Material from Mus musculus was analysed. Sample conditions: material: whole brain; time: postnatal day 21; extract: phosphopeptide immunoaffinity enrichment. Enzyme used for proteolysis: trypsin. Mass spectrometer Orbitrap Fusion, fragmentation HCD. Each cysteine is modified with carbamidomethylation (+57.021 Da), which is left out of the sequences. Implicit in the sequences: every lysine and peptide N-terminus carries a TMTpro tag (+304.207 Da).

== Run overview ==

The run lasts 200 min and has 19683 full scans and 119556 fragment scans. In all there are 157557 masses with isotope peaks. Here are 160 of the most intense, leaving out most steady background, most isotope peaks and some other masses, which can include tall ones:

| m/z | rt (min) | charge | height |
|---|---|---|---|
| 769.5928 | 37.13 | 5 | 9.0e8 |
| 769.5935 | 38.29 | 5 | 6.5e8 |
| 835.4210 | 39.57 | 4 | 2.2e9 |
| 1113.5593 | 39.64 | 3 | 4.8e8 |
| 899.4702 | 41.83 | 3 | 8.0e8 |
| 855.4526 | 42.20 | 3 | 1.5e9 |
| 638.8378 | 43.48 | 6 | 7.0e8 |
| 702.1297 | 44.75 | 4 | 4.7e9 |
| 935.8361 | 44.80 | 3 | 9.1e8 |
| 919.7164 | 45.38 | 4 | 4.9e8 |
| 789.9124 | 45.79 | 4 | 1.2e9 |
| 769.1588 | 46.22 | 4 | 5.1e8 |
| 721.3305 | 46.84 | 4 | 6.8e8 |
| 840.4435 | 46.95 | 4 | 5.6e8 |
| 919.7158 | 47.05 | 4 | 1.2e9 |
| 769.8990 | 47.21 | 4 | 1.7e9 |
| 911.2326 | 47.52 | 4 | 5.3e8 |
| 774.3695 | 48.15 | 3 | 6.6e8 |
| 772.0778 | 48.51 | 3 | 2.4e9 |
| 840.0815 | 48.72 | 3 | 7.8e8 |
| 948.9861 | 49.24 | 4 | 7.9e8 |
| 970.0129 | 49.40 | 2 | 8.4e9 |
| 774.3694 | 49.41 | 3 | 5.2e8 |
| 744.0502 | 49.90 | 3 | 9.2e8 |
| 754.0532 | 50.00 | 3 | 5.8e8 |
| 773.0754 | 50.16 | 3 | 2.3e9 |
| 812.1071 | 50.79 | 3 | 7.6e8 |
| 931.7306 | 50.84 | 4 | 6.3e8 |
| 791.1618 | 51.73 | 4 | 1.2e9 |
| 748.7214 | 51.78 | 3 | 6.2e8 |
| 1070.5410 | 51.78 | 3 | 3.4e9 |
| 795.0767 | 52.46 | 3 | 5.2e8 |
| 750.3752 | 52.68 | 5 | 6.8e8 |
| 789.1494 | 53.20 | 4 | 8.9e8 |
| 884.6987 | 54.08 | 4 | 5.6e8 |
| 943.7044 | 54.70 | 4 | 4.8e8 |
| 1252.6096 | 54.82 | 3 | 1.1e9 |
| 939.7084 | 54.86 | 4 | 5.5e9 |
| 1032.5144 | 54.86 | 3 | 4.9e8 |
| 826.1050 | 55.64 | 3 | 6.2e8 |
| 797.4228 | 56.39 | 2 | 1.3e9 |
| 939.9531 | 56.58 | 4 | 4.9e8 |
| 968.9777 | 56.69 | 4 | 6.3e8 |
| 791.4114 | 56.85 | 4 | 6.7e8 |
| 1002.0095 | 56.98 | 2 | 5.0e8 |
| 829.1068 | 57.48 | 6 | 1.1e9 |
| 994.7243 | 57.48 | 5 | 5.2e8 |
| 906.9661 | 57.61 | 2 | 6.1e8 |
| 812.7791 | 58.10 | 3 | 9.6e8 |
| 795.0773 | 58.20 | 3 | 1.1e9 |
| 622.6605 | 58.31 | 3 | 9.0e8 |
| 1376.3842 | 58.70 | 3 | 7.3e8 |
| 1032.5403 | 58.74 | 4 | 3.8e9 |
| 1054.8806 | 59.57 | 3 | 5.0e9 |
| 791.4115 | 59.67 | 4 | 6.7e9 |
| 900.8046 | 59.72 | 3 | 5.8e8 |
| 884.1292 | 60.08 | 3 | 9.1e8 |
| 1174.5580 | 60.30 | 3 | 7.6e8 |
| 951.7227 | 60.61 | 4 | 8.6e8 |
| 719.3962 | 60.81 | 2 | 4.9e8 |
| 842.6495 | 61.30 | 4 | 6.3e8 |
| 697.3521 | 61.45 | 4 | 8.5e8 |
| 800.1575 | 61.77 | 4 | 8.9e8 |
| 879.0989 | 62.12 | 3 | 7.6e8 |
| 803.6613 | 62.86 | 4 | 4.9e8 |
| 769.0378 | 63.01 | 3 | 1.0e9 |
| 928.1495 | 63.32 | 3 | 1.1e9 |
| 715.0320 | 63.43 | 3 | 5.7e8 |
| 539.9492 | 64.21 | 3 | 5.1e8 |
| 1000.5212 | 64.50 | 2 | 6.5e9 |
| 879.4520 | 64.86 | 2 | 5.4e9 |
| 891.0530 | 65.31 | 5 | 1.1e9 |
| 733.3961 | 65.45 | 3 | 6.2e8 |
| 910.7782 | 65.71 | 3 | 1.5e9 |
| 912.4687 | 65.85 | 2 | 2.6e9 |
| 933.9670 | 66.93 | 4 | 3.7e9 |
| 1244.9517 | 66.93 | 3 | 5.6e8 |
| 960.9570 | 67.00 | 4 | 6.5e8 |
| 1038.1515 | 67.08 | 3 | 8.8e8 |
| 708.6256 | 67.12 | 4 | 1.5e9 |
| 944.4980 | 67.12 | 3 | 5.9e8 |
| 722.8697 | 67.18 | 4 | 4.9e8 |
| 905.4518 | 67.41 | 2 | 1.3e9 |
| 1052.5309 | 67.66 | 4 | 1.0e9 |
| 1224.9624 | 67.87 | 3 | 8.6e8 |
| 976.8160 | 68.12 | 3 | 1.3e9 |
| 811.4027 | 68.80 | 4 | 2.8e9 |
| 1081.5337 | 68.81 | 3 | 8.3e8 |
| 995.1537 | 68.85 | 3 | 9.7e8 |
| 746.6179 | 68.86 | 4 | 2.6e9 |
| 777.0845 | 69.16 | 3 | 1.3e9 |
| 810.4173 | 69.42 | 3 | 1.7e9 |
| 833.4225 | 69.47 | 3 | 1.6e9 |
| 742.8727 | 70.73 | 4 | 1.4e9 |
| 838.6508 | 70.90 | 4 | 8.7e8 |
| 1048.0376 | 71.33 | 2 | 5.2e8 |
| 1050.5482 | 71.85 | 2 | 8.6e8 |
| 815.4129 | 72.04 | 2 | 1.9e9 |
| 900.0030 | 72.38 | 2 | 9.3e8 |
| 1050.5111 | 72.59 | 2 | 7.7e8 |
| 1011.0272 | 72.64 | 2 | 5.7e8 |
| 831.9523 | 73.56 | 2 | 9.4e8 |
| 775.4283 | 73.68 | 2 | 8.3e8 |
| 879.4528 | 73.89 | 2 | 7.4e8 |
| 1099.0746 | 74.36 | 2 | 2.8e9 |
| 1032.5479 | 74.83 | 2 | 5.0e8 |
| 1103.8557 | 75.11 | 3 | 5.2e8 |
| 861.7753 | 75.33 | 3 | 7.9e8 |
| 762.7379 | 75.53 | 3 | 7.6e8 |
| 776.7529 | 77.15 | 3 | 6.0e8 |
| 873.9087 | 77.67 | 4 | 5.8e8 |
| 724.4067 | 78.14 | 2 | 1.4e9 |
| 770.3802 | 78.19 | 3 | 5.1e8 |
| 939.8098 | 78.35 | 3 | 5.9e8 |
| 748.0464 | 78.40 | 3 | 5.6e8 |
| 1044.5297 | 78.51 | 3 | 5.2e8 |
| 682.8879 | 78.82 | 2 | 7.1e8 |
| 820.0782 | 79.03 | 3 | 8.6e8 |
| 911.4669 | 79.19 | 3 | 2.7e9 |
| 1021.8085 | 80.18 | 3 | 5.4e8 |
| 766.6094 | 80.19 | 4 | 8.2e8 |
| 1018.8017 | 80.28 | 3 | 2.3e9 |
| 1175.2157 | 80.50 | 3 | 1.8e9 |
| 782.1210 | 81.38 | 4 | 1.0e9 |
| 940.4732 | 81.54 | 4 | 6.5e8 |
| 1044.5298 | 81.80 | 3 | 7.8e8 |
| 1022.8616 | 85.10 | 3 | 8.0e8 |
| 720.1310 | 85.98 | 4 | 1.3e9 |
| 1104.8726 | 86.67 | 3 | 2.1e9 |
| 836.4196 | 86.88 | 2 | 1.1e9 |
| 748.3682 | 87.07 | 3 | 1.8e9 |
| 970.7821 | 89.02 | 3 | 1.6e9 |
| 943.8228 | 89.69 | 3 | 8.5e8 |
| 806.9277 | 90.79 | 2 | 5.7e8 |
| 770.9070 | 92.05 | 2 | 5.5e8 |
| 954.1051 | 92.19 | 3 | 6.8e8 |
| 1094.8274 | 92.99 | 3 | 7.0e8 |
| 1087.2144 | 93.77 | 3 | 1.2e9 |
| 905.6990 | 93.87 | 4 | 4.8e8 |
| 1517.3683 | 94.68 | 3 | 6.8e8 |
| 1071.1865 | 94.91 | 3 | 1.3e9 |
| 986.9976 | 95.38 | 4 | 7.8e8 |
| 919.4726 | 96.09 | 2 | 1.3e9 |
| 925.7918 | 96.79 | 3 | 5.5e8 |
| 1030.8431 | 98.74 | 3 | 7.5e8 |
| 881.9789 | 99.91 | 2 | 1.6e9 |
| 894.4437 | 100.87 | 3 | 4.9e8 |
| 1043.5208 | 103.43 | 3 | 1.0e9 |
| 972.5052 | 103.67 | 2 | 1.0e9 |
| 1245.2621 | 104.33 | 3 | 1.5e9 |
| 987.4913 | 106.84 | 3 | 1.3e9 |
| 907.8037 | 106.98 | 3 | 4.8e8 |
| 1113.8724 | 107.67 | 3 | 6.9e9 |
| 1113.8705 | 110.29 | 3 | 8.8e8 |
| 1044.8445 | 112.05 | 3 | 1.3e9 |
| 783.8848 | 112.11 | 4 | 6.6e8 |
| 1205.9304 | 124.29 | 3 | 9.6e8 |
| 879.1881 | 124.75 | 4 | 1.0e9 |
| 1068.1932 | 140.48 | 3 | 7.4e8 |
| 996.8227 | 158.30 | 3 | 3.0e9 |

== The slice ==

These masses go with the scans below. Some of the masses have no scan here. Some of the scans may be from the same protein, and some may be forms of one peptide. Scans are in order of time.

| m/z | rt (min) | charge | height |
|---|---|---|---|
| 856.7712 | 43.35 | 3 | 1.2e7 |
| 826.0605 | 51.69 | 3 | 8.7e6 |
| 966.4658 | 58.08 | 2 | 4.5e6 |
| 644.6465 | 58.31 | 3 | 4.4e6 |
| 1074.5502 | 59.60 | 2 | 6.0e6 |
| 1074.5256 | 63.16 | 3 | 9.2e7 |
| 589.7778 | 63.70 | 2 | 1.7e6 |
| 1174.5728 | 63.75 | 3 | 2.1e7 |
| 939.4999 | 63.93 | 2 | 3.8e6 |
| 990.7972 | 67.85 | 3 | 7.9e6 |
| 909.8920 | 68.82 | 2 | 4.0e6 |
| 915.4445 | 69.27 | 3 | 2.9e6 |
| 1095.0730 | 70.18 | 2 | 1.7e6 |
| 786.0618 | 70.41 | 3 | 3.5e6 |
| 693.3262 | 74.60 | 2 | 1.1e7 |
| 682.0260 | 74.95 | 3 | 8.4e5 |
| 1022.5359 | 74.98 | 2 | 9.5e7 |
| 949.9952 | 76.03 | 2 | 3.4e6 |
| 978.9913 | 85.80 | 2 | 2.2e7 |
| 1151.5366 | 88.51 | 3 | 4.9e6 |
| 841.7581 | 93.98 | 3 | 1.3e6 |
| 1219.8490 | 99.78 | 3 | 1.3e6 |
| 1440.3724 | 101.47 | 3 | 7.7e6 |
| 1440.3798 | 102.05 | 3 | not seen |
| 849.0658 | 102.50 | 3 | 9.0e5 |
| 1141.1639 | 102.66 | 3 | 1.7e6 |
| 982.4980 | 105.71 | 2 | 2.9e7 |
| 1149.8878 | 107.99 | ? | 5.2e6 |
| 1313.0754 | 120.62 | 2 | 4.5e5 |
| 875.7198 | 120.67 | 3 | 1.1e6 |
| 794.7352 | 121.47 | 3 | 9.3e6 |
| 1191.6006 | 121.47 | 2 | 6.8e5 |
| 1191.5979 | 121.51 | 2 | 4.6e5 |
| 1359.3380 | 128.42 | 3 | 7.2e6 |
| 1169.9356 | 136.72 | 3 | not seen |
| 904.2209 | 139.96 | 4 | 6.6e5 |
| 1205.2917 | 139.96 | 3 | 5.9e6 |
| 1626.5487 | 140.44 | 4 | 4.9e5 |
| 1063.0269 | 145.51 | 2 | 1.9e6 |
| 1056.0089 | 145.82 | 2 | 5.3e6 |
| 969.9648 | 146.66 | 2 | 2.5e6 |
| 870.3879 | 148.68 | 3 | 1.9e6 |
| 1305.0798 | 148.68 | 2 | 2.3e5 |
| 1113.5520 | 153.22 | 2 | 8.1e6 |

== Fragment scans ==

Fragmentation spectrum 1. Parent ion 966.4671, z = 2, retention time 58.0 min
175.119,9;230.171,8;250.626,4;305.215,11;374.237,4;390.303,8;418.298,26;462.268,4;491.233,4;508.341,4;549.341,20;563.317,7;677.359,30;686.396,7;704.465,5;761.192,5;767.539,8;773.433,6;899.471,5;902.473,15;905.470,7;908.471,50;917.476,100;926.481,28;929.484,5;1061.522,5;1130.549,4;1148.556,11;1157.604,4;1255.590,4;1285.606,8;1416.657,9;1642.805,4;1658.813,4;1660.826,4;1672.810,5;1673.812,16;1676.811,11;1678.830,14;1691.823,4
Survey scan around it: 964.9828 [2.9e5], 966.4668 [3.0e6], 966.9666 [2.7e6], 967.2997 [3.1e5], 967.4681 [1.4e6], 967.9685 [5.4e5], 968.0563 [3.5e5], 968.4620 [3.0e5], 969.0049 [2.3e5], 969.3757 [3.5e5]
Interpretation: LMHSSS(ph)LN(deam)NTSISR [90%]
Fragment matches:
mz,ion
917.476,precursor-H3PO4++
677.359,y6
418.298,b1
549.341,b2
305.215,whole tag
1148.556,y11-H3PO4
1416.657,y13-H3PO4
175.119,y1
1285.606,y12-H3PO4
390.303,a1
905.470,y8
686.396,b3
563.317,y5
773.433,b4
929.484,b6-H3PO4
1061.522,y10-H3PO4
462.268,y4
1157.604,b8-H3PO4

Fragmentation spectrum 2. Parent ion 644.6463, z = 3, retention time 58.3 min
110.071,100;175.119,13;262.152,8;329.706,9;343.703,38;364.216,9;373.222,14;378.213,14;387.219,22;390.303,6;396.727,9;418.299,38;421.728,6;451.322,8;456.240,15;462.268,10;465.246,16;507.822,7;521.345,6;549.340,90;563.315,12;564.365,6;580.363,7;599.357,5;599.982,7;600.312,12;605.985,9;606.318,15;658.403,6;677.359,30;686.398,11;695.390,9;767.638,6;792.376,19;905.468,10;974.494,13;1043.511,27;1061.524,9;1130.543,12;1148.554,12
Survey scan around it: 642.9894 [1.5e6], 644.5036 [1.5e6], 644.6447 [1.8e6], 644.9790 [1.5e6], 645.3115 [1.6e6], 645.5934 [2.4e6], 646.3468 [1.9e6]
The same neutral mass as scan 1, in a different charge state and at about the same time. The peaks in common include that scan's b1, b2, b3, y1, y4, y5, y6 and y8.
Interpretation: LMHSSS(ph)LN(deam)NTSISR [90%]
Fragment matches:
mz,ion
110.071,Imm-H
549.340,b2
343.703,b3++
418.299,b1
677.359,y6
387.219,b4++
465.246,b6-H3PO4++
378.213,b4-H2O++
175.119,y1
974.494,y9-H3PO4
1148.554,y11-H3PO4
563.315,y5
686.398,b3
905.468,y8
462.268,y4
1061.524,y10-H3PO4
262.152,y2
421.728,b5-H2O++
390.303,a1
658.403,a3
521.345,a2

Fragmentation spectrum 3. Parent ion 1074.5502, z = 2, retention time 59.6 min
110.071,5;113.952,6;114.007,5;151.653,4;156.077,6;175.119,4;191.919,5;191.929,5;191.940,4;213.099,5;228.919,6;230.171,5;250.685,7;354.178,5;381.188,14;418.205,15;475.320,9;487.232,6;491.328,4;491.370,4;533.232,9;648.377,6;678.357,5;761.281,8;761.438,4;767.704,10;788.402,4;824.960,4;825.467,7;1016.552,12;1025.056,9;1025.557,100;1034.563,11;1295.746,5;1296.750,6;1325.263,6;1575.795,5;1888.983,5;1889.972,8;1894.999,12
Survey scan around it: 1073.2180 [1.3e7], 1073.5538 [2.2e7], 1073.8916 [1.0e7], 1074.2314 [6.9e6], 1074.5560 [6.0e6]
Interpretation: GLPS(ph)KSLEDDNER [45%]; alternatively GLPSKS(ph)LEDDNER [45%]
Fragment matches, assuming the first:
mz,ion
1025.557,precursor-H3PO4++
418.205,y3
533.232,y4
475.320,b2
1575.795,y11-H3PO4
788.402,y11-H3PO4++
175.119,y1

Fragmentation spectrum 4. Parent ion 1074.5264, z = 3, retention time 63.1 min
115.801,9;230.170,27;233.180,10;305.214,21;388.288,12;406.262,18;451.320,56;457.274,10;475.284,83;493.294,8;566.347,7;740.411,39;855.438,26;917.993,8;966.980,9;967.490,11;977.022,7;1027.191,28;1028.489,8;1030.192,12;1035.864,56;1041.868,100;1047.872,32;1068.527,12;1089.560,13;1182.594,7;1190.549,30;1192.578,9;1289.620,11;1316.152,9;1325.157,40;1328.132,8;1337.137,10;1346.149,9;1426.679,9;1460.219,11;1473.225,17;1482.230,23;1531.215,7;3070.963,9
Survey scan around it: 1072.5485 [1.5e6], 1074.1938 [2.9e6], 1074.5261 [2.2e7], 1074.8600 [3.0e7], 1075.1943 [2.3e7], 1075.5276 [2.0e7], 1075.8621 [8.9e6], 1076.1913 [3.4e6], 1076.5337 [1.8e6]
Interpretation: TSPTS(ph)GEGTRPGGIIHVYGDDSSDK [40%]; alternatively TS(ph)PTSGEGTRPGGIIHVYGDDSSDK [30%]; alternatively TSPT(ph)SGEGTRPGGIIHVYGDDSSDK [15%]
Fragment matches, assuming the first:
mz,ion
1041.868,precursor-H3PO4+++
475.284,b2-H2O
451.320,y1
740.411,y4
1190.549,y8
855.438,y5
305.214,whole tag
406.262,b1
1089.560,y18++
1068.527,precursor-H2O+++
967.490,b16++ isotope
1289.620,y9
1337.137,b24-H3PO4++
1426.679,y10
966.980,b16++
1316.152,y23-H3PO4++
917.993,b16-H3PO4++
493.294,b2
1182.594,y20++
566.347,y2

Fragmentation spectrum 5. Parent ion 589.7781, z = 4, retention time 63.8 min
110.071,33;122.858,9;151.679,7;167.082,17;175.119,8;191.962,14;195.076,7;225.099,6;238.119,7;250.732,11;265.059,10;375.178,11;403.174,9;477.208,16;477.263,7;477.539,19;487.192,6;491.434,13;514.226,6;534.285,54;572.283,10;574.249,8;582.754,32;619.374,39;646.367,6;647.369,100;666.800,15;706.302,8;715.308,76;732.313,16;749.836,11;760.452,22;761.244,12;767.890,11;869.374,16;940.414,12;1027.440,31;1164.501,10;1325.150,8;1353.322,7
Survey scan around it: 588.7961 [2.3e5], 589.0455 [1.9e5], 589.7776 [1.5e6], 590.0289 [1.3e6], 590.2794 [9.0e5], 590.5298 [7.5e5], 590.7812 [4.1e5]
Interpretation: GN(deam)GLIPS(ph)PAHSAHCSFYR [90%]
Fragment matches:
mz,ion
647.369,b4
534.285,b3
619.374,a4
110.071,Imm-H
582.754,y9++
1027.440,y8
760.452,b5
732.313,y5
869.374,y6
666.800,y11++
940.414,y7
749.836,y13-H3PO4++
572.283,y4
1164.501,y9
265.059,int. PS(ph)
175.119,y1
477.263,b2
225.099,int. HS
514.226,y8++

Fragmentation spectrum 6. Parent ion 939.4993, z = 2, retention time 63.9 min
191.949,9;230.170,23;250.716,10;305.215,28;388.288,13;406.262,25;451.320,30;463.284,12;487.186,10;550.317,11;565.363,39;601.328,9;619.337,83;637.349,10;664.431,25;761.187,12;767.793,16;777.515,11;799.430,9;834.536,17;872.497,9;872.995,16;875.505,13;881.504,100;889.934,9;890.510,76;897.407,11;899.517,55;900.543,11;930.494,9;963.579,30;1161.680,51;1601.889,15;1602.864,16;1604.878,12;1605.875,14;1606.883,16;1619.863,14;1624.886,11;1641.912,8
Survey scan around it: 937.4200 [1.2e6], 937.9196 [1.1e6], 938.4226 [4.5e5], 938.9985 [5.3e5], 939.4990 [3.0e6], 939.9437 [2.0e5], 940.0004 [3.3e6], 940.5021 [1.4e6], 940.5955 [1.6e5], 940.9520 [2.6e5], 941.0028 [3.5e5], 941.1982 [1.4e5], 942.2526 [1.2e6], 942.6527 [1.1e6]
Interpretation: TGSSPT(ph)Q(deam)GIVNK [55%]; alternatively TGSS(ph)PTQGIVNK via the M+1 peak [25%]; alternatively TGSSPT(ph)QGIVNK via the M+1 peak [10%]
Fragment matches, assuming the first:
mz,ion
619.337,b4-H2O
890.510,precursor-H3PO4++
565.363,y2
963.579,y6
451.320,y1
305.215,whole tag
664.431,y3
406.262,b1
834.536,y5
463.284,b2
777.515,y4
897.407,b6-H2O
550.317,b3
637.349,b4
930.494,precursor-H2O++

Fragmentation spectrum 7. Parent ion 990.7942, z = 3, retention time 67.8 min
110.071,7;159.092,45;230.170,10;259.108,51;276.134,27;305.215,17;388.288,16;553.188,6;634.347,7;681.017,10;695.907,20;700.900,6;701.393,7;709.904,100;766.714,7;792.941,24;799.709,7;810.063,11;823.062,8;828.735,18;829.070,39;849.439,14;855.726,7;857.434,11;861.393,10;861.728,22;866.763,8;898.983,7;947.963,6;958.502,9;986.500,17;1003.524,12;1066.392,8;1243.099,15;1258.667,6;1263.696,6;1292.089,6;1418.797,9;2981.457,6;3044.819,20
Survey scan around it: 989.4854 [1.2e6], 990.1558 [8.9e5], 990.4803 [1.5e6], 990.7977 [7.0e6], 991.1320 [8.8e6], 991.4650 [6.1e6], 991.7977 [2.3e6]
Interpretation: SNQTNHKPS(ph)PDQDEEEGIWA [90%]
Fragment matches:
mz,ion
709.904,b7++
159.092,Imm-W
276.134,y2
792.941,b9-H3PO4++
305.215,whole tag
986.500,b6
849.439,b5
958.502,a6
1418.797,b7
898.983,b11-H3PO4++
110.071,Imm-H
701.393,b7-NH3++
634.347,b3
947.963,b11++
700.900,b7-H2O++

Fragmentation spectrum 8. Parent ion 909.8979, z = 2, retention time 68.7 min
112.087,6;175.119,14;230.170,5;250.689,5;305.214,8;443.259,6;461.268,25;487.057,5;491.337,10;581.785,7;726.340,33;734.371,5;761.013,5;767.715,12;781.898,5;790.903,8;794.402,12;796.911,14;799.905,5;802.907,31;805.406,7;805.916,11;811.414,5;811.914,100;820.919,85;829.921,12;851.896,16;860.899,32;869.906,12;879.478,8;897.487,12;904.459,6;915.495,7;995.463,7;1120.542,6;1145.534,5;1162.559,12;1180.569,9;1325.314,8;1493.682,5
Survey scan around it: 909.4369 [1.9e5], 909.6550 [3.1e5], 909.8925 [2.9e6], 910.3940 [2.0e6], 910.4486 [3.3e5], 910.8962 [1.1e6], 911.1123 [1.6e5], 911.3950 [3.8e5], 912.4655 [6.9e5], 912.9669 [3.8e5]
Interpretation: SS(ph)PRNS(ph)PCFFR [70%]; alternatively S(ph)SPRNS(ph)PCFFR [5%]
Fragment matches, assuming the first:
mz,ion
726.340,y5
860.899,precursor-H3PO4++
461.268,b2-H3PO4
175.119,y1
1162.559,y9-H3PO4
794.402,b4-H2O
305.214,whole tag
995.463,b6-H3PO4
581.785,y9-H3PO4++
112.087,Imm-R-NH3

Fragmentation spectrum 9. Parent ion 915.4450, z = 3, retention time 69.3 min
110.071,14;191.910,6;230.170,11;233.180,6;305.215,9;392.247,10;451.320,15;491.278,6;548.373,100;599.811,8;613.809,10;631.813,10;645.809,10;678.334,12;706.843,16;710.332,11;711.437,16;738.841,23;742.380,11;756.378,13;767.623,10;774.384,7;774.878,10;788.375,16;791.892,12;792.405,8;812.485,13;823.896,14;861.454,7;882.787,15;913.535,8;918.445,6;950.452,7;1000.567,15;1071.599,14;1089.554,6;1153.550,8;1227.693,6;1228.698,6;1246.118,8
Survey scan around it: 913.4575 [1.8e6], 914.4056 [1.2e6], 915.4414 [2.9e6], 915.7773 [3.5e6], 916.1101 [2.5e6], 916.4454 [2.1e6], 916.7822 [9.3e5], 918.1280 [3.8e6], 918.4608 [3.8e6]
Interpretation: SGPM(ox)YLS(ph)DHEGVASTTYPK [90%]; alternatively S(ph)GPM(ox)YLSDHEGVASTTYPK [10%]
Fragment matches, assuming the first:
mz,ion
548.373,y2
738.841,b11-H3PO4++
711.437,y3
788.375,b12-H3PO4++
451.320,y1
882.787,precursor-H3PO4+++
1000.567,y6
823.896,b13-H3PO4++
1071.599,y7
110.071,Imm-H
812.485,y4
710.332,b10-H3PO4++
645.809,b9-H3PO4++
392.247,b1
305.215,whole tag
1153.550,b8-H3PO4
913.535,y5
1228.698,y9 isotope
1227.693,y9

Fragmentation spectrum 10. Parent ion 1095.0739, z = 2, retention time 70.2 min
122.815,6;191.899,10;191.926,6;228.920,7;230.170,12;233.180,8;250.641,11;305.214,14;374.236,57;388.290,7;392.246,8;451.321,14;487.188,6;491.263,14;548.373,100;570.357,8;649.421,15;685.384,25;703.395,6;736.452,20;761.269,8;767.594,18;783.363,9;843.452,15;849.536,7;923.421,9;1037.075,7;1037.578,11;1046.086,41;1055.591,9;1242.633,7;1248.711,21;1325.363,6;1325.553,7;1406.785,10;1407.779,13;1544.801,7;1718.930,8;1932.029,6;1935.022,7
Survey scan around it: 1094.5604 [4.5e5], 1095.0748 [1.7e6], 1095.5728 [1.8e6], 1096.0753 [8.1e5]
Interpretation: S(ph)PVN(deam)GTPSSQLSTPK [90%]
Fragment matches:
mz,ion
548.373,y2
1046.086,precursor-H3PO4++
685.384,b4-H3PO4
1248.711,y9
736.452,y4
649.421,y3
843.452,b6-H3PO4
305.214,whole tag
451.321,y1
1407.779,y11 isotope
1406.785,y11
923.421,b6-H2O
783.363,b4
570.357,b3-H3PO4
1242.633,b10-H3PO4
849.536,y5

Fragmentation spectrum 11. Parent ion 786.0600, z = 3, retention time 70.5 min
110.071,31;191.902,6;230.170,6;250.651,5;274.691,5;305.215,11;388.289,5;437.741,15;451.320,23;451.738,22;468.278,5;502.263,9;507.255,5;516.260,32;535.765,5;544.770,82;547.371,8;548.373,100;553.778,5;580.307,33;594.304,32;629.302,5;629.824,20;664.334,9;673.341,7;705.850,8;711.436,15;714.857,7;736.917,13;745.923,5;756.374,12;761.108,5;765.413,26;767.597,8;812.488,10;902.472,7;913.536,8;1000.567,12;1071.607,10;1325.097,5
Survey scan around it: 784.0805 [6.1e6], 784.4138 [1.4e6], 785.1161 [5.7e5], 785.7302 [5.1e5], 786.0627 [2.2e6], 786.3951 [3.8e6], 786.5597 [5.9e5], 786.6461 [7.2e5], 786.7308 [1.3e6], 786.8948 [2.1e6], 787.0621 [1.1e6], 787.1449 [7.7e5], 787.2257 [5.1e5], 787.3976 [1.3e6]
Relative to scan 9, the neutral mass is about 388.16 Da lighter. Recurring here: scan 9's y1, y2, y3, y4, y5, y6 and y7.
Interpretation: YLS(ph)DHEGVASTTYPK [99%]
Fragment matches:
mz,ion
548.373,y2
544.770,b7-H3PO4++
594.304,b8-H3PO4++
516.260,b6-H3PO4++
110.071,Imm-H
765.413,b4-H3PO4
451.320,y1
451.738,b5-H3PO4++
629.824,b9-H3PO4++
711.436,y3
1000.567,y6
305.215,whole tag
812.488,y4
1071.607,y7
913.536,y5
673.341,b10-H3PO4++
902.472,b5-H3PO4
274.691,y2++
468.278,b1

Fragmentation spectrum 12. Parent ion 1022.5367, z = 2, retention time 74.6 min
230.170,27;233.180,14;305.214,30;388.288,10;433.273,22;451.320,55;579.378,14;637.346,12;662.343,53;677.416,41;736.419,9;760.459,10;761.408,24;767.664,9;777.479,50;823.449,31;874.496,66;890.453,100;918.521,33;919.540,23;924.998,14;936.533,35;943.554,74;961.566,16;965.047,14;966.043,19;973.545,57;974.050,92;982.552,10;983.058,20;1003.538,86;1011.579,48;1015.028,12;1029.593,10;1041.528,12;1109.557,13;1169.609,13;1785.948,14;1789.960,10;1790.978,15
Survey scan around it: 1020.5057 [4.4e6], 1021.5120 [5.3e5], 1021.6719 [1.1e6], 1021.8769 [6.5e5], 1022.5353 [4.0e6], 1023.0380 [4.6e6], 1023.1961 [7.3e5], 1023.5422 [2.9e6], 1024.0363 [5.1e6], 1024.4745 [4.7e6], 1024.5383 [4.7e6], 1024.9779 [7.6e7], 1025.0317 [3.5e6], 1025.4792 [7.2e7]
Interpretation: QNDVEIPS(ph)PTQK [99%]
Fragment matches:
mz,ion
890.453,b5
974.050,precursor-H3PO4++ isotope
1003.538,b6
943.554,y6-H3PO4
973.545,precursor-H3PO4++
451.320,y1
662.343,b3
777.479,y4
305.214,whole tag
761.408,b4
433.273,b1
579.378,y2
1169.609,b8-H3PO4
1041.528,y6
760.459,y4-NH3

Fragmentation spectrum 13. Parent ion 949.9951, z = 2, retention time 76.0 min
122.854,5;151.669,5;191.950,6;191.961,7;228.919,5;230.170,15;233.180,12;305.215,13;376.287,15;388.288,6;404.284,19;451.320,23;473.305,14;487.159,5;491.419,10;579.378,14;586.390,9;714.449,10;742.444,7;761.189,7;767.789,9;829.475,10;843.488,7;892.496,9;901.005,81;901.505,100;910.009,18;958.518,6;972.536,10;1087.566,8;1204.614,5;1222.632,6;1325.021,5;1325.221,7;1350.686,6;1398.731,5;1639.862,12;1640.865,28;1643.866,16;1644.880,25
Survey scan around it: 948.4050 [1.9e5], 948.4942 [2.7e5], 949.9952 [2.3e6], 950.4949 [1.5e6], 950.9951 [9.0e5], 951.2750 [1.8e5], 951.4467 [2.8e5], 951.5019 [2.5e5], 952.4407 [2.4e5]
Interpretation: VS(ph)LQEESYQK [99%]
Fragment matches:
mz,ion
901.505,precursor-H3PO4++ isotope
901.005,precursor-H3PO4++
451.320,y1
404.284,b1
376.287,a1
473.305,b2-H3PO4
579.378,y2
305.215,whole tag
972.536,b6-H3PO4
714.449,b4-H3PO4
829.475,y4
586.390,b3-H3PO4
1087.566,y6
843.488,b5-H3PO4
742.444,y3
1350.686,b9-H3PO4
958.518,y5
1222.632,b8-H3PO4

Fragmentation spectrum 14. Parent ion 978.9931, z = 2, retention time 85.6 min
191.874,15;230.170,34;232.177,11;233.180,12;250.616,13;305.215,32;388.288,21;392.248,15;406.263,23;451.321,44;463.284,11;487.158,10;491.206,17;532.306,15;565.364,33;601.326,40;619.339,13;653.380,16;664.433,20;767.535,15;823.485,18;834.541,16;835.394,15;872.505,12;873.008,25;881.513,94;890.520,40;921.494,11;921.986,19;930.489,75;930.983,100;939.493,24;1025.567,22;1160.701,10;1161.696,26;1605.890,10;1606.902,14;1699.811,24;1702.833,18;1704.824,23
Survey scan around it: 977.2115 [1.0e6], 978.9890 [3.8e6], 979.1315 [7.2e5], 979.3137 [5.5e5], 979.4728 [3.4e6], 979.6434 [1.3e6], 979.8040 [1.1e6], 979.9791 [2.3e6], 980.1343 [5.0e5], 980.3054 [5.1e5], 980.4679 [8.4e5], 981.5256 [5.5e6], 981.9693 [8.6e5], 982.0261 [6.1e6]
Interpretation: TGS(ph)S(ph)PTQGIVNK [80%]; alternatively TGS(ph)SPT(ph)QGIVNK [10%]
Fragment matches, assuming the first:
mz,ion
451.321,y1
565.364,y2
305.215,whole tag
406.263,b1
664.433,y3
834.541,y5
532.306,b3-H3PO4
463.284,b2
1160.701,y8

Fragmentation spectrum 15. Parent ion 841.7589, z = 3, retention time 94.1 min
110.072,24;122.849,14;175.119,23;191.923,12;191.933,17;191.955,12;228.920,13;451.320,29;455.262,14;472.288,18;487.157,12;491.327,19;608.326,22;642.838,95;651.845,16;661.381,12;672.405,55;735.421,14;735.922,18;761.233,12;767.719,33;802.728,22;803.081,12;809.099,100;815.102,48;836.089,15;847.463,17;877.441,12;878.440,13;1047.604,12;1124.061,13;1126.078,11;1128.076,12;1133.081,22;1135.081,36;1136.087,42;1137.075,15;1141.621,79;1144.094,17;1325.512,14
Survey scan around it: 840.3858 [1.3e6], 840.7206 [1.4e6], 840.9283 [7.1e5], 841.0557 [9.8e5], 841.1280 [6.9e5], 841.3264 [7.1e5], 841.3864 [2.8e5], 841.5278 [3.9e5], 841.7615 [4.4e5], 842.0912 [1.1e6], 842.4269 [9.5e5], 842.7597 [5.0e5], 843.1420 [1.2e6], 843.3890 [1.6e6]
Interpretation: EVQWPRDS(ph)PSAVDTVPLSR [90%]
Fragment matches:
mz,ion
809.099,precursor-H3PO4+++
642.838,b8-H3PO4++
1141.621,y11
672.405,y6
175.119,y1
608.326,b7++
472.288,y4
847.463,b4
836.089,precursor-NH3+++
455.262,y4-NH3
661.381,b3
877.441,b13-H3PO4++

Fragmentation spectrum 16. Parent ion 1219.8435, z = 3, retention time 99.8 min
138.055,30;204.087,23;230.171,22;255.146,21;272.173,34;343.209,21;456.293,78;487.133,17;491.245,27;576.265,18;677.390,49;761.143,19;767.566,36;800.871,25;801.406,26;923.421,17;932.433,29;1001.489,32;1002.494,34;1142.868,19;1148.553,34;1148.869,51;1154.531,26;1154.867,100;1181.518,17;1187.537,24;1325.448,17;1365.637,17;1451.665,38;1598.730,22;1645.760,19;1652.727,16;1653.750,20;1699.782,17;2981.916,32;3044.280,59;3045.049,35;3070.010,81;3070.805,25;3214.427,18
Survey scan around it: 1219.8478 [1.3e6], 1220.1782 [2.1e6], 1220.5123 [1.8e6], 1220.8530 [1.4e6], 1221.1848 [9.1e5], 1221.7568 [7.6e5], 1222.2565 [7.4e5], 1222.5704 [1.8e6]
Interpretation: RTDST(ph)HS(ph)SNESEYTFSSEFAETEDIAPR [30%]; alternatively RTDS(ph)THS(ph)SNESEYTFSSEFAETEDIAPR [25%]; alternatively RTDS(ph)T(ph)HSSNESEYTFSSEFAETEDIAPR [10%]
Fragment matches, assuming the first:
mz,ion
456.293,y4
677.390,b3
1451.665,y13
272.173,y2
1002.494,y9 isotope
1148.553,y10
1001.489,y9
801.406,y7
1598.730,y14
343.209,y3
255.146,y2-NH3
576.265,b7-H3PO4++
1699.782,y15

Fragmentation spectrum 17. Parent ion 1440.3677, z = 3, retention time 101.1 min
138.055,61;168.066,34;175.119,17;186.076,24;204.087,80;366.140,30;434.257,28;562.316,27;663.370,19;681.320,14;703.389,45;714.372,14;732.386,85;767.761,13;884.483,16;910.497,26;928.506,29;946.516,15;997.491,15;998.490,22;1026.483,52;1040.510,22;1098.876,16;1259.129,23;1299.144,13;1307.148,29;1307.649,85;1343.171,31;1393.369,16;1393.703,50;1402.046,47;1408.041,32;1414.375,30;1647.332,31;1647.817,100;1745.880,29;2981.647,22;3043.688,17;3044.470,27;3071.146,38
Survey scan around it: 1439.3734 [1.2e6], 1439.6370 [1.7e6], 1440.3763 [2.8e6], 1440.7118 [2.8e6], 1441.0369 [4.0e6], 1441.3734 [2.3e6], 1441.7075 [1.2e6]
Interpretation: EQTS(ph)PVPPSAQEAPPPLESPRPPGPPATSGCDLAGTWR [60%]
Fragment matches:
mz,ion
732.386,b4-H3PO4
1307.649,y25++ isotope
1026.483,b6
703.389,y6
1307.148,y25++
928.506,b6-H3PO4
434.257,b1
562.316,b2
1040.510,y20++
998.490,a6
663.370,b3
175.119,y1

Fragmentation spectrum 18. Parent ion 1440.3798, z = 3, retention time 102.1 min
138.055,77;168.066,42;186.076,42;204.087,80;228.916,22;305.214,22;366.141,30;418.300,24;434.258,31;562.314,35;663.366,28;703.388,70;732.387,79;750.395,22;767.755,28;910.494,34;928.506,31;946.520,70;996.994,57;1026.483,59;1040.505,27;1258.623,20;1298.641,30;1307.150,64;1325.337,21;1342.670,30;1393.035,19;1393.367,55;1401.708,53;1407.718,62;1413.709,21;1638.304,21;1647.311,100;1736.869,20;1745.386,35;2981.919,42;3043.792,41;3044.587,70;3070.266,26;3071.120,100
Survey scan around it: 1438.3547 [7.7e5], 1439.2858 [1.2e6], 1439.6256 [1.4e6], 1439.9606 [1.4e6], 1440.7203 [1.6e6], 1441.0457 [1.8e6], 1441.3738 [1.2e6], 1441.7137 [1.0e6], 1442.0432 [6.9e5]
Interpretation: EQTS(ph)PVPPSAQEAPPPLESPRPPGPPATSGCDLAGTWR [70%]; alternatively EQTSPVPPS(ph)AQEAPPPLESPRPPGPPATSGCDLAGTWR [20%]
Fragment matches, assuming the first:
mz,ion
1647.311,y32++
732.387,b4-H3PO4
703.388,y6
1307.150,y25++
1407.718,precursor-H3PO4+++
1026.483,b6
996.994,y19++
562.314,b2
1745.386,y34++
434.258,b1
928.506,b6-H3PO4
1342.670,y26++
1298.641,y25-NH3++
663.366,b3
1040.505,y20++
305.214,whole tag
1638.304,y32-H2O++
1258.623,y24++
1736.869,y34-NH3++

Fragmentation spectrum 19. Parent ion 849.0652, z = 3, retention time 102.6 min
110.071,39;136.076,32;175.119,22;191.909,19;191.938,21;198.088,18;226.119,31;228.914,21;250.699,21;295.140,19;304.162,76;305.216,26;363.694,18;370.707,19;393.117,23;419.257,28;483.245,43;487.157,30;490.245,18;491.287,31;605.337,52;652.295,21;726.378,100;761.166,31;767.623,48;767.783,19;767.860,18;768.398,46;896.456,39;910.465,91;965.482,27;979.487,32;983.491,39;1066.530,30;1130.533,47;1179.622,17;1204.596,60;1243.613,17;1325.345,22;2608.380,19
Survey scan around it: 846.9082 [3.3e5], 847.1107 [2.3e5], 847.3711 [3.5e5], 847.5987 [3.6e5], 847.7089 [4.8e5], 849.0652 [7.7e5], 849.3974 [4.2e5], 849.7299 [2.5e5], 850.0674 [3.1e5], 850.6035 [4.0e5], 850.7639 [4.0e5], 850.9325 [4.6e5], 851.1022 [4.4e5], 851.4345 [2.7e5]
Interpretation: NWYQSM(ox)IPQS(ph)PSPPLDER [98%]
Fragment matches:
mz,ion
726.378,y6
910.465,y8
304.162,y2
1204.596,y11-H3PO4
605.337,b2
1130.533,b6
768.398,b3
896.456,b4
983.491,b5
979.487,y9-H3PO4
136.076,Imm-Y
226.119,int. PQ
1066.530,b6-CH4SO
419.257,b1
965.482,b5-H2O
305.216,whole tag
393.117,int. PQS(ph)
175.119,y1
490.245,y9-H3PO4++
363.694,y6++
1243.613,b7

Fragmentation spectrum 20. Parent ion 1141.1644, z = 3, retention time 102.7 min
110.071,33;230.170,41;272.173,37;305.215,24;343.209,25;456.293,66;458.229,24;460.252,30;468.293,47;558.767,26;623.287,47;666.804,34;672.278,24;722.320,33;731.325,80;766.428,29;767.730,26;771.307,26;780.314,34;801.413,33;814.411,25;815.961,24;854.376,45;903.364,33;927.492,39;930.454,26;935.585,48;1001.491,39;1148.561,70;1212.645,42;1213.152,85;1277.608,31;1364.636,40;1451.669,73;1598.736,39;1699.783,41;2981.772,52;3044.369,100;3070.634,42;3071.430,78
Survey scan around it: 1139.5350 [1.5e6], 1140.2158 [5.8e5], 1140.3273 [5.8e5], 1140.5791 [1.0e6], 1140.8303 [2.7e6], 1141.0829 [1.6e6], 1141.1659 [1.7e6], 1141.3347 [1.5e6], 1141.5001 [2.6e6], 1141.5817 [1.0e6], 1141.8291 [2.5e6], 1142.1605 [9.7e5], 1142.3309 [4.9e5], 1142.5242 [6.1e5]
Interpretation: T(ph)DSTHSSNESEYTFSSEFAETEDIAPR [65%]; alternatively TDS(ph)THSSNESEYTFSSEFAETEDIAPR [10%]; alternatively TDSTHS(ph)SNESEYTFSSEFAETEDIAPR [10%]; alternatively TDST(ph)HSSNESEYTFSSEFAETEDIAPR [10%]
Fragment matches, assuming the first:
mz,ion
731.325,b11-H3PO4++
1451.669,y13
1148.561,y10
456.293,y4
623.287,b9-H3PO4++
1699.783,y15
1364.636,y12
1001.491,y9
1598.736,y14
272.173,y2
780.314,b11++
666.804,b10-H3PO4++
801.413,y7
903.364,b13-H2O++
110.071,Imm-H
1277.608,y11
558.767,b8-H3PO4++
771.307,b11-H2O++
930.454,y8
343.209,y3
458.229,a1
672.278,b9++
305.215,whole tag

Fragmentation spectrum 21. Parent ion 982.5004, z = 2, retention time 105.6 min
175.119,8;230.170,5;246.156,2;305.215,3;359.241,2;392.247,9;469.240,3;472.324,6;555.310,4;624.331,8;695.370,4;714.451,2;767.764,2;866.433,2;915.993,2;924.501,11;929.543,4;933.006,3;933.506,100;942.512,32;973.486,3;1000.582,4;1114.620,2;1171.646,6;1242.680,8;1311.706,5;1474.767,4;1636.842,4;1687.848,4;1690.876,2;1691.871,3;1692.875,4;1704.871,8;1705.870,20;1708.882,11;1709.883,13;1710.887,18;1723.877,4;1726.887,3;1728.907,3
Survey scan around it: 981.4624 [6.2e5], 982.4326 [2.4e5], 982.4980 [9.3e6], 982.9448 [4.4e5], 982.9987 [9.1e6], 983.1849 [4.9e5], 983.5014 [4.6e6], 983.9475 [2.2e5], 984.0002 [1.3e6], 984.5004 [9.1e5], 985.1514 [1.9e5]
Interpretation: SYS(ph)AGNASQLELLAR [99%]
Fragment matches:
mz,ion
933.506,precursor-H3PO4++
392.247,b1
624.331,b3-H3PO4
1242.680,y12
175.119,y1
472.324,y4
1171.646,y11
1311.706,y13-H3PO4
1474.767,y14-H3PO4
695.370,b4-H3PO4
555.310,b2
1000.582,y9
929.543,y8
973.486,precursor-H2O++
305.215,whole tag
359.241,y3
866.433,b6-H3PO4
714.451,y6
246.156,y2
1114.620,y10

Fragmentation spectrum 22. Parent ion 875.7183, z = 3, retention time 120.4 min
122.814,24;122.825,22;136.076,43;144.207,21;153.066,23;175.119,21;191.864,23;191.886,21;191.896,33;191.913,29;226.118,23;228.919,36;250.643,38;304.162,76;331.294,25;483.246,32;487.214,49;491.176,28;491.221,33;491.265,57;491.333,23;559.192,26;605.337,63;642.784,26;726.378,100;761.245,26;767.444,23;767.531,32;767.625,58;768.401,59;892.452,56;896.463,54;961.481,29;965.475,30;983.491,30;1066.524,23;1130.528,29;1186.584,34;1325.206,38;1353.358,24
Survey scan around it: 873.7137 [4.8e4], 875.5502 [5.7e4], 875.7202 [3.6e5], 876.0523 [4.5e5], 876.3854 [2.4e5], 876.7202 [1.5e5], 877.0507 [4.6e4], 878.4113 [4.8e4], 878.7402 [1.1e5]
Relative to scan 19, the neutral mass is about 79.96 Da heavier. Recurring here: scan 19's b2, b3, b4, b5, b6, y1, y2 and y6.
Interpretation: NWYQSM(ox)IPQS(ph)PS(ph)PPLDER [99%]
Fragment matches:
mz,ion
726.378,y6
304.162,y2
605.337,b2
768.401,b3
892.452,y8-H3PO4
896.463,b4
136.076,Imm-Y
965.475,b5-H2O
983.491,b5
1130.528,b6
642.784,y11-H3PO4++
226.118,int. PQ
1066.524,b6-CH4SO
175.119,y1

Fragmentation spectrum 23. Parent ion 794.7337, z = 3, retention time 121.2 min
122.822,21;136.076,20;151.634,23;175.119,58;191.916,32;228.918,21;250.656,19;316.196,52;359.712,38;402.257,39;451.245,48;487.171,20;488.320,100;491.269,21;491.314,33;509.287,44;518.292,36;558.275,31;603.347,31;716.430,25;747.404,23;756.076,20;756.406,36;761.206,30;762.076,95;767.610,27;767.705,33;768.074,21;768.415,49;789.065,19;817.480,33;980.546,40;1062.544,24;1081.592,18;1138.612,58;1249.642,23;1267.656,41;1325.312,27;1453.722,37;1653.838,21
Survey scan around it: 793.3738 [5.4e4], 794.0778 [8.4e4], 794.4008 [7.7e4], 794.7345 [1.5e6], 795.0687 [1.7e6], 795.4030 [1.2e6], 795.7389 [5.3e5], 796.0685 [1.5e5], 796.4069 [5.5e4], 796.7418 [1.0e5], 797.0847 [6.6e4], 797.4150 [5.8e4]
Interpretation: RTS(ph)SIADEGTYTLDSILR [85%]; alternatively RT(ph)SSIADEGTYTLDSILR [10%]
Fragment matches, assuming the first:
mz,ion
488.320,y4
762.076,precursor-H3PO4+++
1138.612,y10
175.119,y1
316.196,b3-H3PO4++
509.287,b7-H3PO4++
1267.656,y11
980.546,y8
359.712,b4-H3PO4++
1453.722,y13
817.480,y7
558.275,b7++
603.347,y5
716.430,y6
1249.642,y11-H2O
1653.838,y15
136.076,Imm-Y
789.065,precursor-NH3+++
1081.592,y9

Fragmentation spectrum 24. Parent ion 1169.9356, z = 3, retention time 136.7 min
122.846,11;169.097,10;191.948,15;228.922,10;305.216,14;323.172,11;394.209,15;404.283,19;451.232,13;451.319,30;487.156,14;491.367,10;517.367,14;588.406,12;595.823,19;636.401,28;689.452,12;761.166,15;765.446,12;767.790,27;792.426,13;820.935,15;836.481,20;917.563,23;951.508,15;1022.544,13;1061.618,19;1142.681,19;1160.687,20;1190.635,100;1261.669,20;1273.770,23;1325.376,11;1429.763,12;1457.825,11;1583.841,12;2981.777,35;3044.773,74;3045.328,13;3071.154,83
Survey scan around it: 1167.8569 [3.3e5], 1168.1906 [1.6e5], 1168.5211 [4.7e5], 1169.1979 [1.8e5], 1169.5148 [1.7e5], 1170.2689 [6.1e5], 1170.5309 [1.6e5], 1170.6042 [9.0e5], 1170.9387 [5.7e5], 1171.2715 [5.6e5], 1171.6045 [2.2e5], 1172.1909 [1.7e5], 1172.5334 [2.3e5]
Interpretation: VLATLNGSVLDS(ph)PSEGPGPAAPAADAEGQK [50%]; alternatively VLATLNGSVLDSPS(ph)EGPGPAAPAADAEGQK [30%]; alternatively VLATLNGS(ph)VLDSPSEGPGPAAPAADAEGQK [15%]
Fragment matches, assuming the first:
mz,ion
1190.635,y9
451.319,y1
636.401,y3
836.481,y5
1261.669,y10
595.823,y9++
1142.681,b9-NH3
404.283,b1
394.209,int. PGPAA
820.935,y15++
951.508,y6
517.367,b2
305.216,whole tag
792.426,y14++
1022.544,y7
1429.763,y12
1583.841,y14
689.452,b4
765.446,y4
588.406,b3
323.172,int. PGPA
169.097,int. PA

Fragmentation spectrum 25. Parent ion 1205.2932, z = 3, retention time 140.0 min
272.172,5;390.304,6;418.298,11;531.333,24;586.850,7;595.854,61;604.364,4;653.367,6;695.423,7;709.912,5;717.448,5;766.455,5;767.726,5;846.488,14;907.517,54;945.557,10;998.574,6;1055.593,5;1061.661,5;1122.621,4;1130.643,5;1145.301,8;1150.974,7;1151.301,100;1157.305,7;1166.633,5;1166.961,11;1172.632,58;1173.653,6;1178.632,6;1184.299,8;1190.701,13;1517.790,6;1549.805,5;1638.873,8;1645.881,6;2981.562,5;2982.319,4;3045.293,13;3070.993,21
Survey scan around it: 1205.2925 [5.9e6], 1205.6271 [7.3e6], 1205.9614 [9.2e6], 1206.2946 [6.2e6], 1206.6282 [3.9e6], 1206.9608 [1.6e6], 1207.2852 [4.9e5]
Interpretation: IGELEVGQM(ox)ENIS(ph)PGQIIDEPIRPVNIPR [99%]
Fragment matches:
mz,ion
595.854,y10++
1172.632,precursor-H3PO4+++
907.517,y16++
531.333,y9++
846.488,b5
1190.701,y10
418.298,b1
945.557,b6
695.423,y6
586.850,y10-H2O++
653.367,y11++
390.304,a1
998.574,y18-H3PO4++
709.912,y12++
1130.643,b8
272.172,y2
1061.661,y9
1055.593,y19-H3PO4++
766.455,y13++
717.448,b4
604.364,b3

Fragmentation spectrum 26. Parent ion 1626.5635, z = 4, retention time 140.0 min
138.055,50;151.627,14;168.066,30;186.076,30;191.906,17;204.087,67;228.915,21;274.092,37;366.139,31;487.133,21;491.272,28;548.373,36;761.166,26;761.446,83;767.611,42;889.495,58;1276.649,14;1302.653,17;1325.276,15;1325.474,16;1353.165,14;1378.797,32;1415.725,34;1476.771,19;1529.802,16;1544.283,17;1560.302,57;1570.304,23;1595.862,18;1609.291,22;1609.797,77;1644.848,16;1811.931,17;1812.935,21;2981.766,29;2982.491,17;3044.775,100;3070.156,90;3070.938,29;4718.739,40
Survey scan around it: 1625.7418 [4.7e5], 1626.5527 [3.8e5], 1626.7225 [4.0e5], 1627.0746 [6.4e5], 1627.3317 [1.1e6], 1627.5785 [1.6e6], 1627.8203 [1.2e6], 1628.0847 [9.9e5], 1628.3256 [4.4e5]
Interpretation: none found

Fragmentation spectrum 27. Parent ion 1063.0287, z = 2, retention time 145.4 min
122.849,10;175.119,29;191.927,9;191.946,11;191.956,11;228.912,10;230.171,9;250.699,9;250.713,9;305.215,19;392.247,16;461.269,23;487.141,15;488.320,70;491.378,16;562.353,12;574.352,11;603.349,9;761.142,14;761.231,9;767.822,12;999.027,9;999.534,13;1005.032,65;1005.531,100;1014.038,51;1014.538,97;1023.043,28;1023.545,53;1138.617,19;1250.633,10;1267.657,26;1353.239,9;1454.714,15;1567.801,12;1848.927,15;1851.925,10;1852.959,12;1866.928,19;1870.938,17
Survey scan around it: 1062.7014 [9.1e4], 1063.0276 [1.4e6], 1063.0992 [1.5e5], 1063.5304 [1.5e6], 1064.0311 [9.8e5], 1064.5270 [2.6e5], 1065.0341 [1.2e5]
Against scan 23, the neutral mass is about 257.14 Da lighter. Recurring here: that scan's y1, y4, y5, y10 and y11.
Interpretation: SS(ph)IADEGTYTLDSILR [95%]
Fragment matches:
mz,ion
1014.538,precursor-H3PO4++ isotope
488.320,y4
1014.038,precursor-H3PO4++
175.119,y1
1267.657,y11
461.269,b2-H3PO4
1138.617,y10
305.215,whole tag
392.247,b1
1852.959,b15-H3PO4
574.352,b3-H3PO4
1250.633,y11-NH3
603.349,y5

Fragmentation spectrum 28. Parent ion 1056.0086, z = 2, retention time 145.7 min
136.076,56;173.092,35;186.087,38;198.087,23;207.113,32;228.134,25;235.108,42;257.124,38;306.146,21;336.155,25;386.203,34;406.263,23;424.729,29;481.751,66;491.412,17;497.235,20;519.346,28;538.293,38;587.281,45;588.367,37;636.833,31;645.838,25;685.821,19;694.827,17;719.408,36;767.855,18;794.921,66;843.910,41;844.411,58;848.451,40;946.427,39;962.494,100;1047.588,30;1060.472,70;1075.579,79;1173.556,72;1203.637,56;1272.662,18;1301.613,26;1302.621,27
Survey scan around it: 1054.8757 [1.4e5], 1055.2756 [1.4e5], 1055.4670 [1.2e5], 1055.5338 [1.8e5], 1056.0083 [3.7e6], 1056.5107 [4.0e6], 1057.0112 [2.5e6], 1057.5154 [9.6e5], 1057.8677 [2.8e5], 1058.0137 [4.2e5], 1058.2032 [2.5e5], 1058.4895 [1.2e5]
Interpretation: TLS(ph)MENIQSLNAAYAT [99%]
Fragment matches:
mz,ion
962.494,b6-H3PO4
1075.579,b7-H3PO4
1173.556,b7
1060.472,b6
1203.637,b8-H3PO4
136.076,Imm-Y
235.108,int. AY
848.451,b5-H3PO4
946.427,b5
186.087,int. NA
257.124,int. NAA
588.367,b3-H3PO4
719.408,b4-H3PO4
173.092,y2-H2O
386.203,int. SLNA
207.113,int. AY-CO
519.346,b2
1302.621,b8 isotope
1301.613,b8
336.155,y3-H2O
228.134,int. NI
406.263,b1
306.146,int. AAY

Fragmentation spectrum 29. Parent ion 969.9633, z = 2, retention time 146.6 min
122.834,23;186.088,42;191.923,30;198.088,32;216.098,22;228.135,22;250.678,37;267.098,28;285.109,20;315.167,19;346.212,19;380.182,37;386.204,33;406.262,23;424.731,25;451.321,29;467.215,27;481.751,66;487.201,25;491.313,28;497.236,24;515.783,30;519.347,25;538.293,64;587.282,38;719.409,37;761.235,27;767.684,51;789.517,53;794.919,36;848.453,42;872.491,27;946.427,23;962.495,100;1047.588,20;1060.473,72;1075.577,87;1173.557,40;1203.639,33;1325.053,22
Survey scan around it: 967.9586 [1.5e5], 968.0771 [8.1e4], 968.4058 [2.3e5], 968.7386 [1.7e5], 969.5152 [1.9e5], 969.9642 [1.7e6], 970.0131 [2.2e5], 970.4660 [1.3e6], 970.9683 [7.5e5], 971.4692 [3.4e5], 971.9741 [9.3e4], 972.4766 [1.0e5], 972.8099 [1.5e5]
Against scan 28, this peptide measures about 172.09 Da lighter. The peaks in common include that scan's b1, b2, b5, b6 and b7.
Interpretation: TLS(ph)MENIQSLNAAY [99%]
Fragment matches:
mz,ion
962.495,b6-H3PO4
1075.577,b7-H3PO4
1060.473,b6
848.453,b5-H3PO4
1173.557,b7
719.409,b4-H3PO4
1203.639,b8-H3PO4
386.204,int. SLNA
519.347,b2
406.262,b1
946.427,b5
315.167,int. SLN

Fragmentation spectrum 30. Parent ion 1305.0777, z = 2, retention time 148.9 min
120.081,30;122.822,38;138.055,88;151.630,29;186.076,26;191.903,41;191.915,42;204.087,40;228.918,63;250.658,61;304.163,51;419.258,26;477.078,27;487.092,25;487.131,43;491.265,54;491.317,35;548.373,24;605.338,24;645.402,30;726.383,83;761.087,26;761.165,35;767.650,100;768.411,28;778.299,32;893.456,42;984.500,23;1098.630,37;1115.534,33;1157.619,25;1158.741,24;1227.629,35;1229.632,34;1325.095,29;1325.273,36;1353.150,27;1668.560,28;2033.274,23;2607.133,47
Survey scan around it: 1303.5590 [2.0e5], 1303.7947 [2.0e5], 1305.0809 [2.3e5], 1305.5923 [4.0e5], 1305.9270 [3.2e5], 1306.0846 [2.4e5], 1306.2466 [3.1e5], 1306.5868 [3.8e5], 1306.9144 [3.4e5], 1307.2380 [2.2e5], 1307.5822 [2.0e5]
Compared with scan 22, this peptide measures about 15.99 Da lighter. Recurring here: scan 22's b2, b3, y2 and y6.
Interpretation: NWYQSMIPQS(ph)PS(ph)PPLDER [85%]
Fragment matches:
mz,ion
726.383,y6
304.163,y2
1227.629,b7
768.411,b3
419.258,b1
605.338,b2

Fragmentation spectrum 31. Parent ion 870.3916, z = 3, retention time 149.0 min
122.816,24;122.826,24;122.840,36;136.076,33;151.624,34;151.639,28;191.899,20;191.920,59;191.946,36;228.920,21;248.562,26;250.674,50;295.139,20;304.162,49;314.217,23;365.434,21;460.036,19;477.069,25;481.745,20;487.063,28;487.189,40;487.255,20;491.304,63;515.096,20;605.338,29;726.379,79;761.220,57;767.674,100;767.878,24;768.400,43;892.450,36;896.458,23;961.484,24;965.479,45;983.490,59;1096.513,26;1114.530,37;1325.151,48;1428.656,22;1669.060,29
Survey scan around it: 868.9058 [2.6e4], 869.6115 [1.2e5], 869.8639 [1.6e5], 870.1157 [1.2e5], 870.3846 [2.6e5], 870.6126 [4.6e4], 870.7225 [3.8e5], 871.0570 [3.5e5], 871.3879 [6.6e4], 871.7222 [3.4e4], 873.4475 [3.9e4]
Same neutral mass as scan 30, at another charge and at about the same time. Recurring here: scan 30's b2, b3, y2 and y6.
Interpretation: NWYQSMIPQS(ph)PS(ph)PPLDER [90%]
Fragment matches:
mz,ion
726.379,y6
983.490,b5
304.162,y2
965.479,b5-H2O
768.400,b3
1114.530,b6
892.450,y8-H3PO4
136.076,Imm-Y
605.338,b2
1096.513,b6-H2O
896.458,b4

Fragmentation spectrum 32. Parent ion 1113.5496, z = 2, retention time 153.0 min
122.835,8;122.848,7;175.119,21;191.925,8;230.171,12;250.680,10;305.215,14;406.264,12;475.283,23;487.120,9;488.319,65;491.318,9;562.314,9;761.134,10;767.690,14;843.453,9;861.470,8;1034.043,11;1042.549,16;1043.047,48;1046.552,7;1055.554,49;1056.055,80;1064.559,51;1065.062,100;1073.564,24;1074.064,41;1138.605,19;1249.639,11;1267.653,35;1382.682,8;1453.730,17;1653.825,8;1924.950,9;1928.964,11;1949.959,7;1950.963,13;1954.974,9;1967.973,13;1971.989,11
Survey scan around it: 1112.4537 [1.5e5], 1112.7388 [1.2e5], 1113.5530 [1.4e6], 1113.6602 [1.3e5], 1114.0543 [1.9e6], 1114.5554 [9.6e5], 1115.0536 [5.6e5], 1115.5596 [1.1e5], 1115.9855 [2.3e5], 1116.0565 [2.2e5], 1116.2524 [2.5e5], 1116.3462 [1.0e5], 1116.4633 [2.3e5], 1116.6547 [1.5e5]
Against scan 27, the neutral mass is about 101.04 Da heavier. Recurring here: that scan's y1, y4, y10 and y11.
Interpretation: TS(ph)SIADEGTYTLDSILR [90%]; alternatively TSS(ph)IADEGTYTLDSILR [5%]
Fragment matches, assuming the first:
mz,ion
1065.062,precursor-H3PO4++ isotope
488.319,y4
1064.559,precursor-H3PO4++
1267.653,y11
475.283,b2-H3PO4
175.119,y1
1138.605,y10
1453.730,y13
305.215,whole tag
406.264,b1
1249.639,y11-H2O
562.314,b3-H3PO4
861.470,b6-H3PO4
1653.825,y15
1382.682,y12

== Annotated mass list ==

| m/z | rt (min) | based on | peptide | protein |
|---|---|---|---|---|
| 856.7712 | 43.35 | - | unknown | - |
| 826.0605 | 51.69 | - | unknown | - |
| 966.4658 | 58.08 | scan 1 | LMHSSS(ph)LN(deam)NTSISR | Pde4b |
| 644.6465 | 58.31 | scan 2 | LMHSSS(ph)LN(deam)NTSISR | Pde4b |
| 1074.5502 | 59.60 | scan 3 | GLPS(ph)KSLEDDNER (site uncertain) | Erc2 |
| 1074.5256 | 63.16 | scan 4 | TSPTS(ph)GEGTRPGGIIHVYGDDSSDK (site uncertain) | Mapk8ip3 |
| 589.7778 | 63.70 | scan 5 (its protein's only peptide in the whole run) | GN(deam)GLIPS(ph)PAHSAHCSFYR | Dclk2 (or a close relative) (rests on one peptide) |
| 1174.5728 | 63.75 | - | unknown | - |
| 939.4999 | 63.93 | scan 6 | TGSSPT(ph)Q(deam)GIVNK (modification uncertain) | Mapk8ip3 |
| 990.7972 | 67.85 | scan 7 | SNQTNHKPS(ph)PDQDEEEGIWA | a variant or close relative of Erc2 |
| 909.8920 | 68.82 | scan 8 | SS(ph)PRNS(ph)PCFFR (uncertain) | Pde4b, if the peptide is right |
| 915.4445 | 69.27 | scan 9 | SGPM(ox)YLS(ph)DHEGVASTTYPK (site uncertain) | Erc2 |
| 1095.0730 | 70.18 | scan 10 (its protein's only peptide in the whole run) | S(ph)PVN(deam)GTPSSQLSTPK | Dclk2 (or a close relative) (rests on one peptide) |
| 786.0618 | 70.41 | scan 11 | YLS(ph)DHEGVASTTYPK | Erc2 |
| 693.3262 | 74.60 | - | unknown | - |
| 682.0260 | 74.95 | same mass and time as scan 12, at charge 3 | QNDVEIPS(ph)PTQK | Pde4b |
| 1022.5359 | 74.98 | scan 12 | QNDVEIPS(ph)PTQK | Pde4b |
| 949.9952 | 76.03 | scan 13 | VS(ph)LQEESYQK | Pde4b |
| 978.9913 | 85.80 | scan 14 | TGS(ph)S(ph)PTQGIVNK (site uncertain) | Mapk8ip3 |
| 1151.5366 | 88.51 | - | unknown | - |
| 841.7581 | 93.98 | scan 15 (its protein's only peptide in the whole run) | EVQWPRDS(ph)PSAVDTVPLSR | Gdpgp1 (rests on one peptide) |
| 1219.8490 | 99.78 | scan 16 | RTDST(ph)HS(ph)SNESEYTFSSEFAETEDIAPR (only a guess) | Myo5a, if the peptide is right |
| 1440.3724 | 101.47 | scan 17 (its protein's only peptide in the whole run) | EQTS(ph)PVPPSAQEAPPPLESPRPPGPPATSGCDLAGTWR (uncertain) | Dclk2 (or a close relative), if the peptide is right (rests on one peptide) |
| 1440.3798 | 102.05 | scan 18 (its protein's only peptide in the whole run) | EQTS(ph)PVPPSAQEAPPPLESPRPPGPPATSGCDLAGTWR (site uncertain) | Dclk2 (or a close relative) (rests on one peptide) |
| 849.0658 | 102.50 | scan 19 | NWYQSM(ox)IPQS(ph)PSPPLDER | Pde4b |
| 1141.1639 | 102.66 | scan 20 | T(ph)DSTHSSNESEYTFSSEFAETEDIAPR (site uncertain) | Myo5a |
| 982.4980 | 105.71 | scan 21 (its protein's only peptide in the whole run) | SYS(ph)AGNASQLELLAR | Kank1 (rests on one peptide) |
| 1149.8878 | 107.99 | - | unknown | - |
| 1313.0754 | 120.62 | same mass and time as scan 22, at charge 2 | NWYQSM(ox)IPQS(ph)PS(ph)PPLDER | Pde4b |
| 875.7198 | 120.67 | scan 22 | NWYQSM(ox)IPQS(ph)PS(ph)PPLDER | Pde4b |
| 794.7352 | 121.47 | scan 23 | RTS(ph)SIADEGTYTLDSILR (site uncertain) | Myo5a |
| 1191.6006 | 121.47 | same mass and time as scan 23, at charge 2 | RTS(ph)SIADEGTYTLDSILR (site uncertain) | Myo5a |
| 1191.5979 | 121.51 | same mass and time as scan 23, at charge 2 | RTS(ph)SIADEGTYTLDSILR (site uncertain) | Myo5a |
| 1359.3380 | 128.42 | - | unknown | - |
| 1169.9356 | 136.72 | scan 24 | VLATLNGSVLDS(ph)PSEGPGPAAPAADAEGQK (site uncertain) | Mapk8ip3 |
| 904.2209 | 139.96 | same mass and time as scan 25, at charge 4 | IGELEVGQM(ox)ENIS(ph)PGQIIDEPIRPVNIPR | Myo5a |
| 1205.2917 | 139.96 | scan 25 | IGELEVGQM(ox)ENIS(ph)PGQIIDEPIRPVNIPR | Myo5a |
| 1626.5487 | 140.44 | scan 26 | unknown | - |
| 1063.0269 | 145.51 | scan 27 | SS(ph)IADEGTYTLDSILR | Myo5a |
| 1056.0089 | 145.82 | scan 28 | TLS(ph)MENIQSLNAAYAT | Erc2 (or a close relative) |
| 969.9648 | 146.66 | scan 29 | TLS(ph)MENIQSLNAAY | Erc2 (or a close relative) |
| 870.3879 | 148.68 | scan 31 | NWYQSMIPQS(ph)PS(ph)PPLDER | Pde4b |
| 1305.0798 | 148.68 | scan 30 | NWYQSMIPQS(ph)PS(ph)PPLDER | Pde4b |
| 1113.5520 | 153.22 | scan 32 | TS(ph)SIADEGTYTLDSILR (site uncertain) | Myo5a |

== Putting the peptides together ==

- Scans 1, 2, 12, 13, 19, 22, 30 and 31: 4 peptides of Phosphodiesterase (Pde4b, Q8VBU5). These scans cover residues 193-202, 268-279, 299-312 and 635-652 of its 721 residues. Scan 8 may belong here too.
- Scans 3, 7, 9, 11, 28 and 29: 6 peptides of ERC protein 2 (Erc2, Q6PH08) or of its close relatives.
- Scans 4, 6, 14 and 24: 3 peptides of C-Jun-amino-terminal kinase-interacting protein 3 (Mapk8ip3, Q9ESN9). These scans cover residues 363-374, 1191-1215 and 1250-1279 of its 1337 residues.
- Scans 5, 10 and 18: 3 peptides of Isoform 3 of Serine/threonine-protein kinase DCLK2 (Dclk2, Q6PGN3-3). These scans cover residues 41-58, 334-348 and 730-767 of its 771 residues. Each could also come from a close relative. Scan 17 may belong here too.
- Scans 20, 23, 25, 27 and 32: 5 peptides of Unconventional myosin-Va (Myo5a, Q99104). These scans cover residues 1113-1139, 1438-1466 and 1647-1664 of its 1853 residues. Scan 16 may belong here too.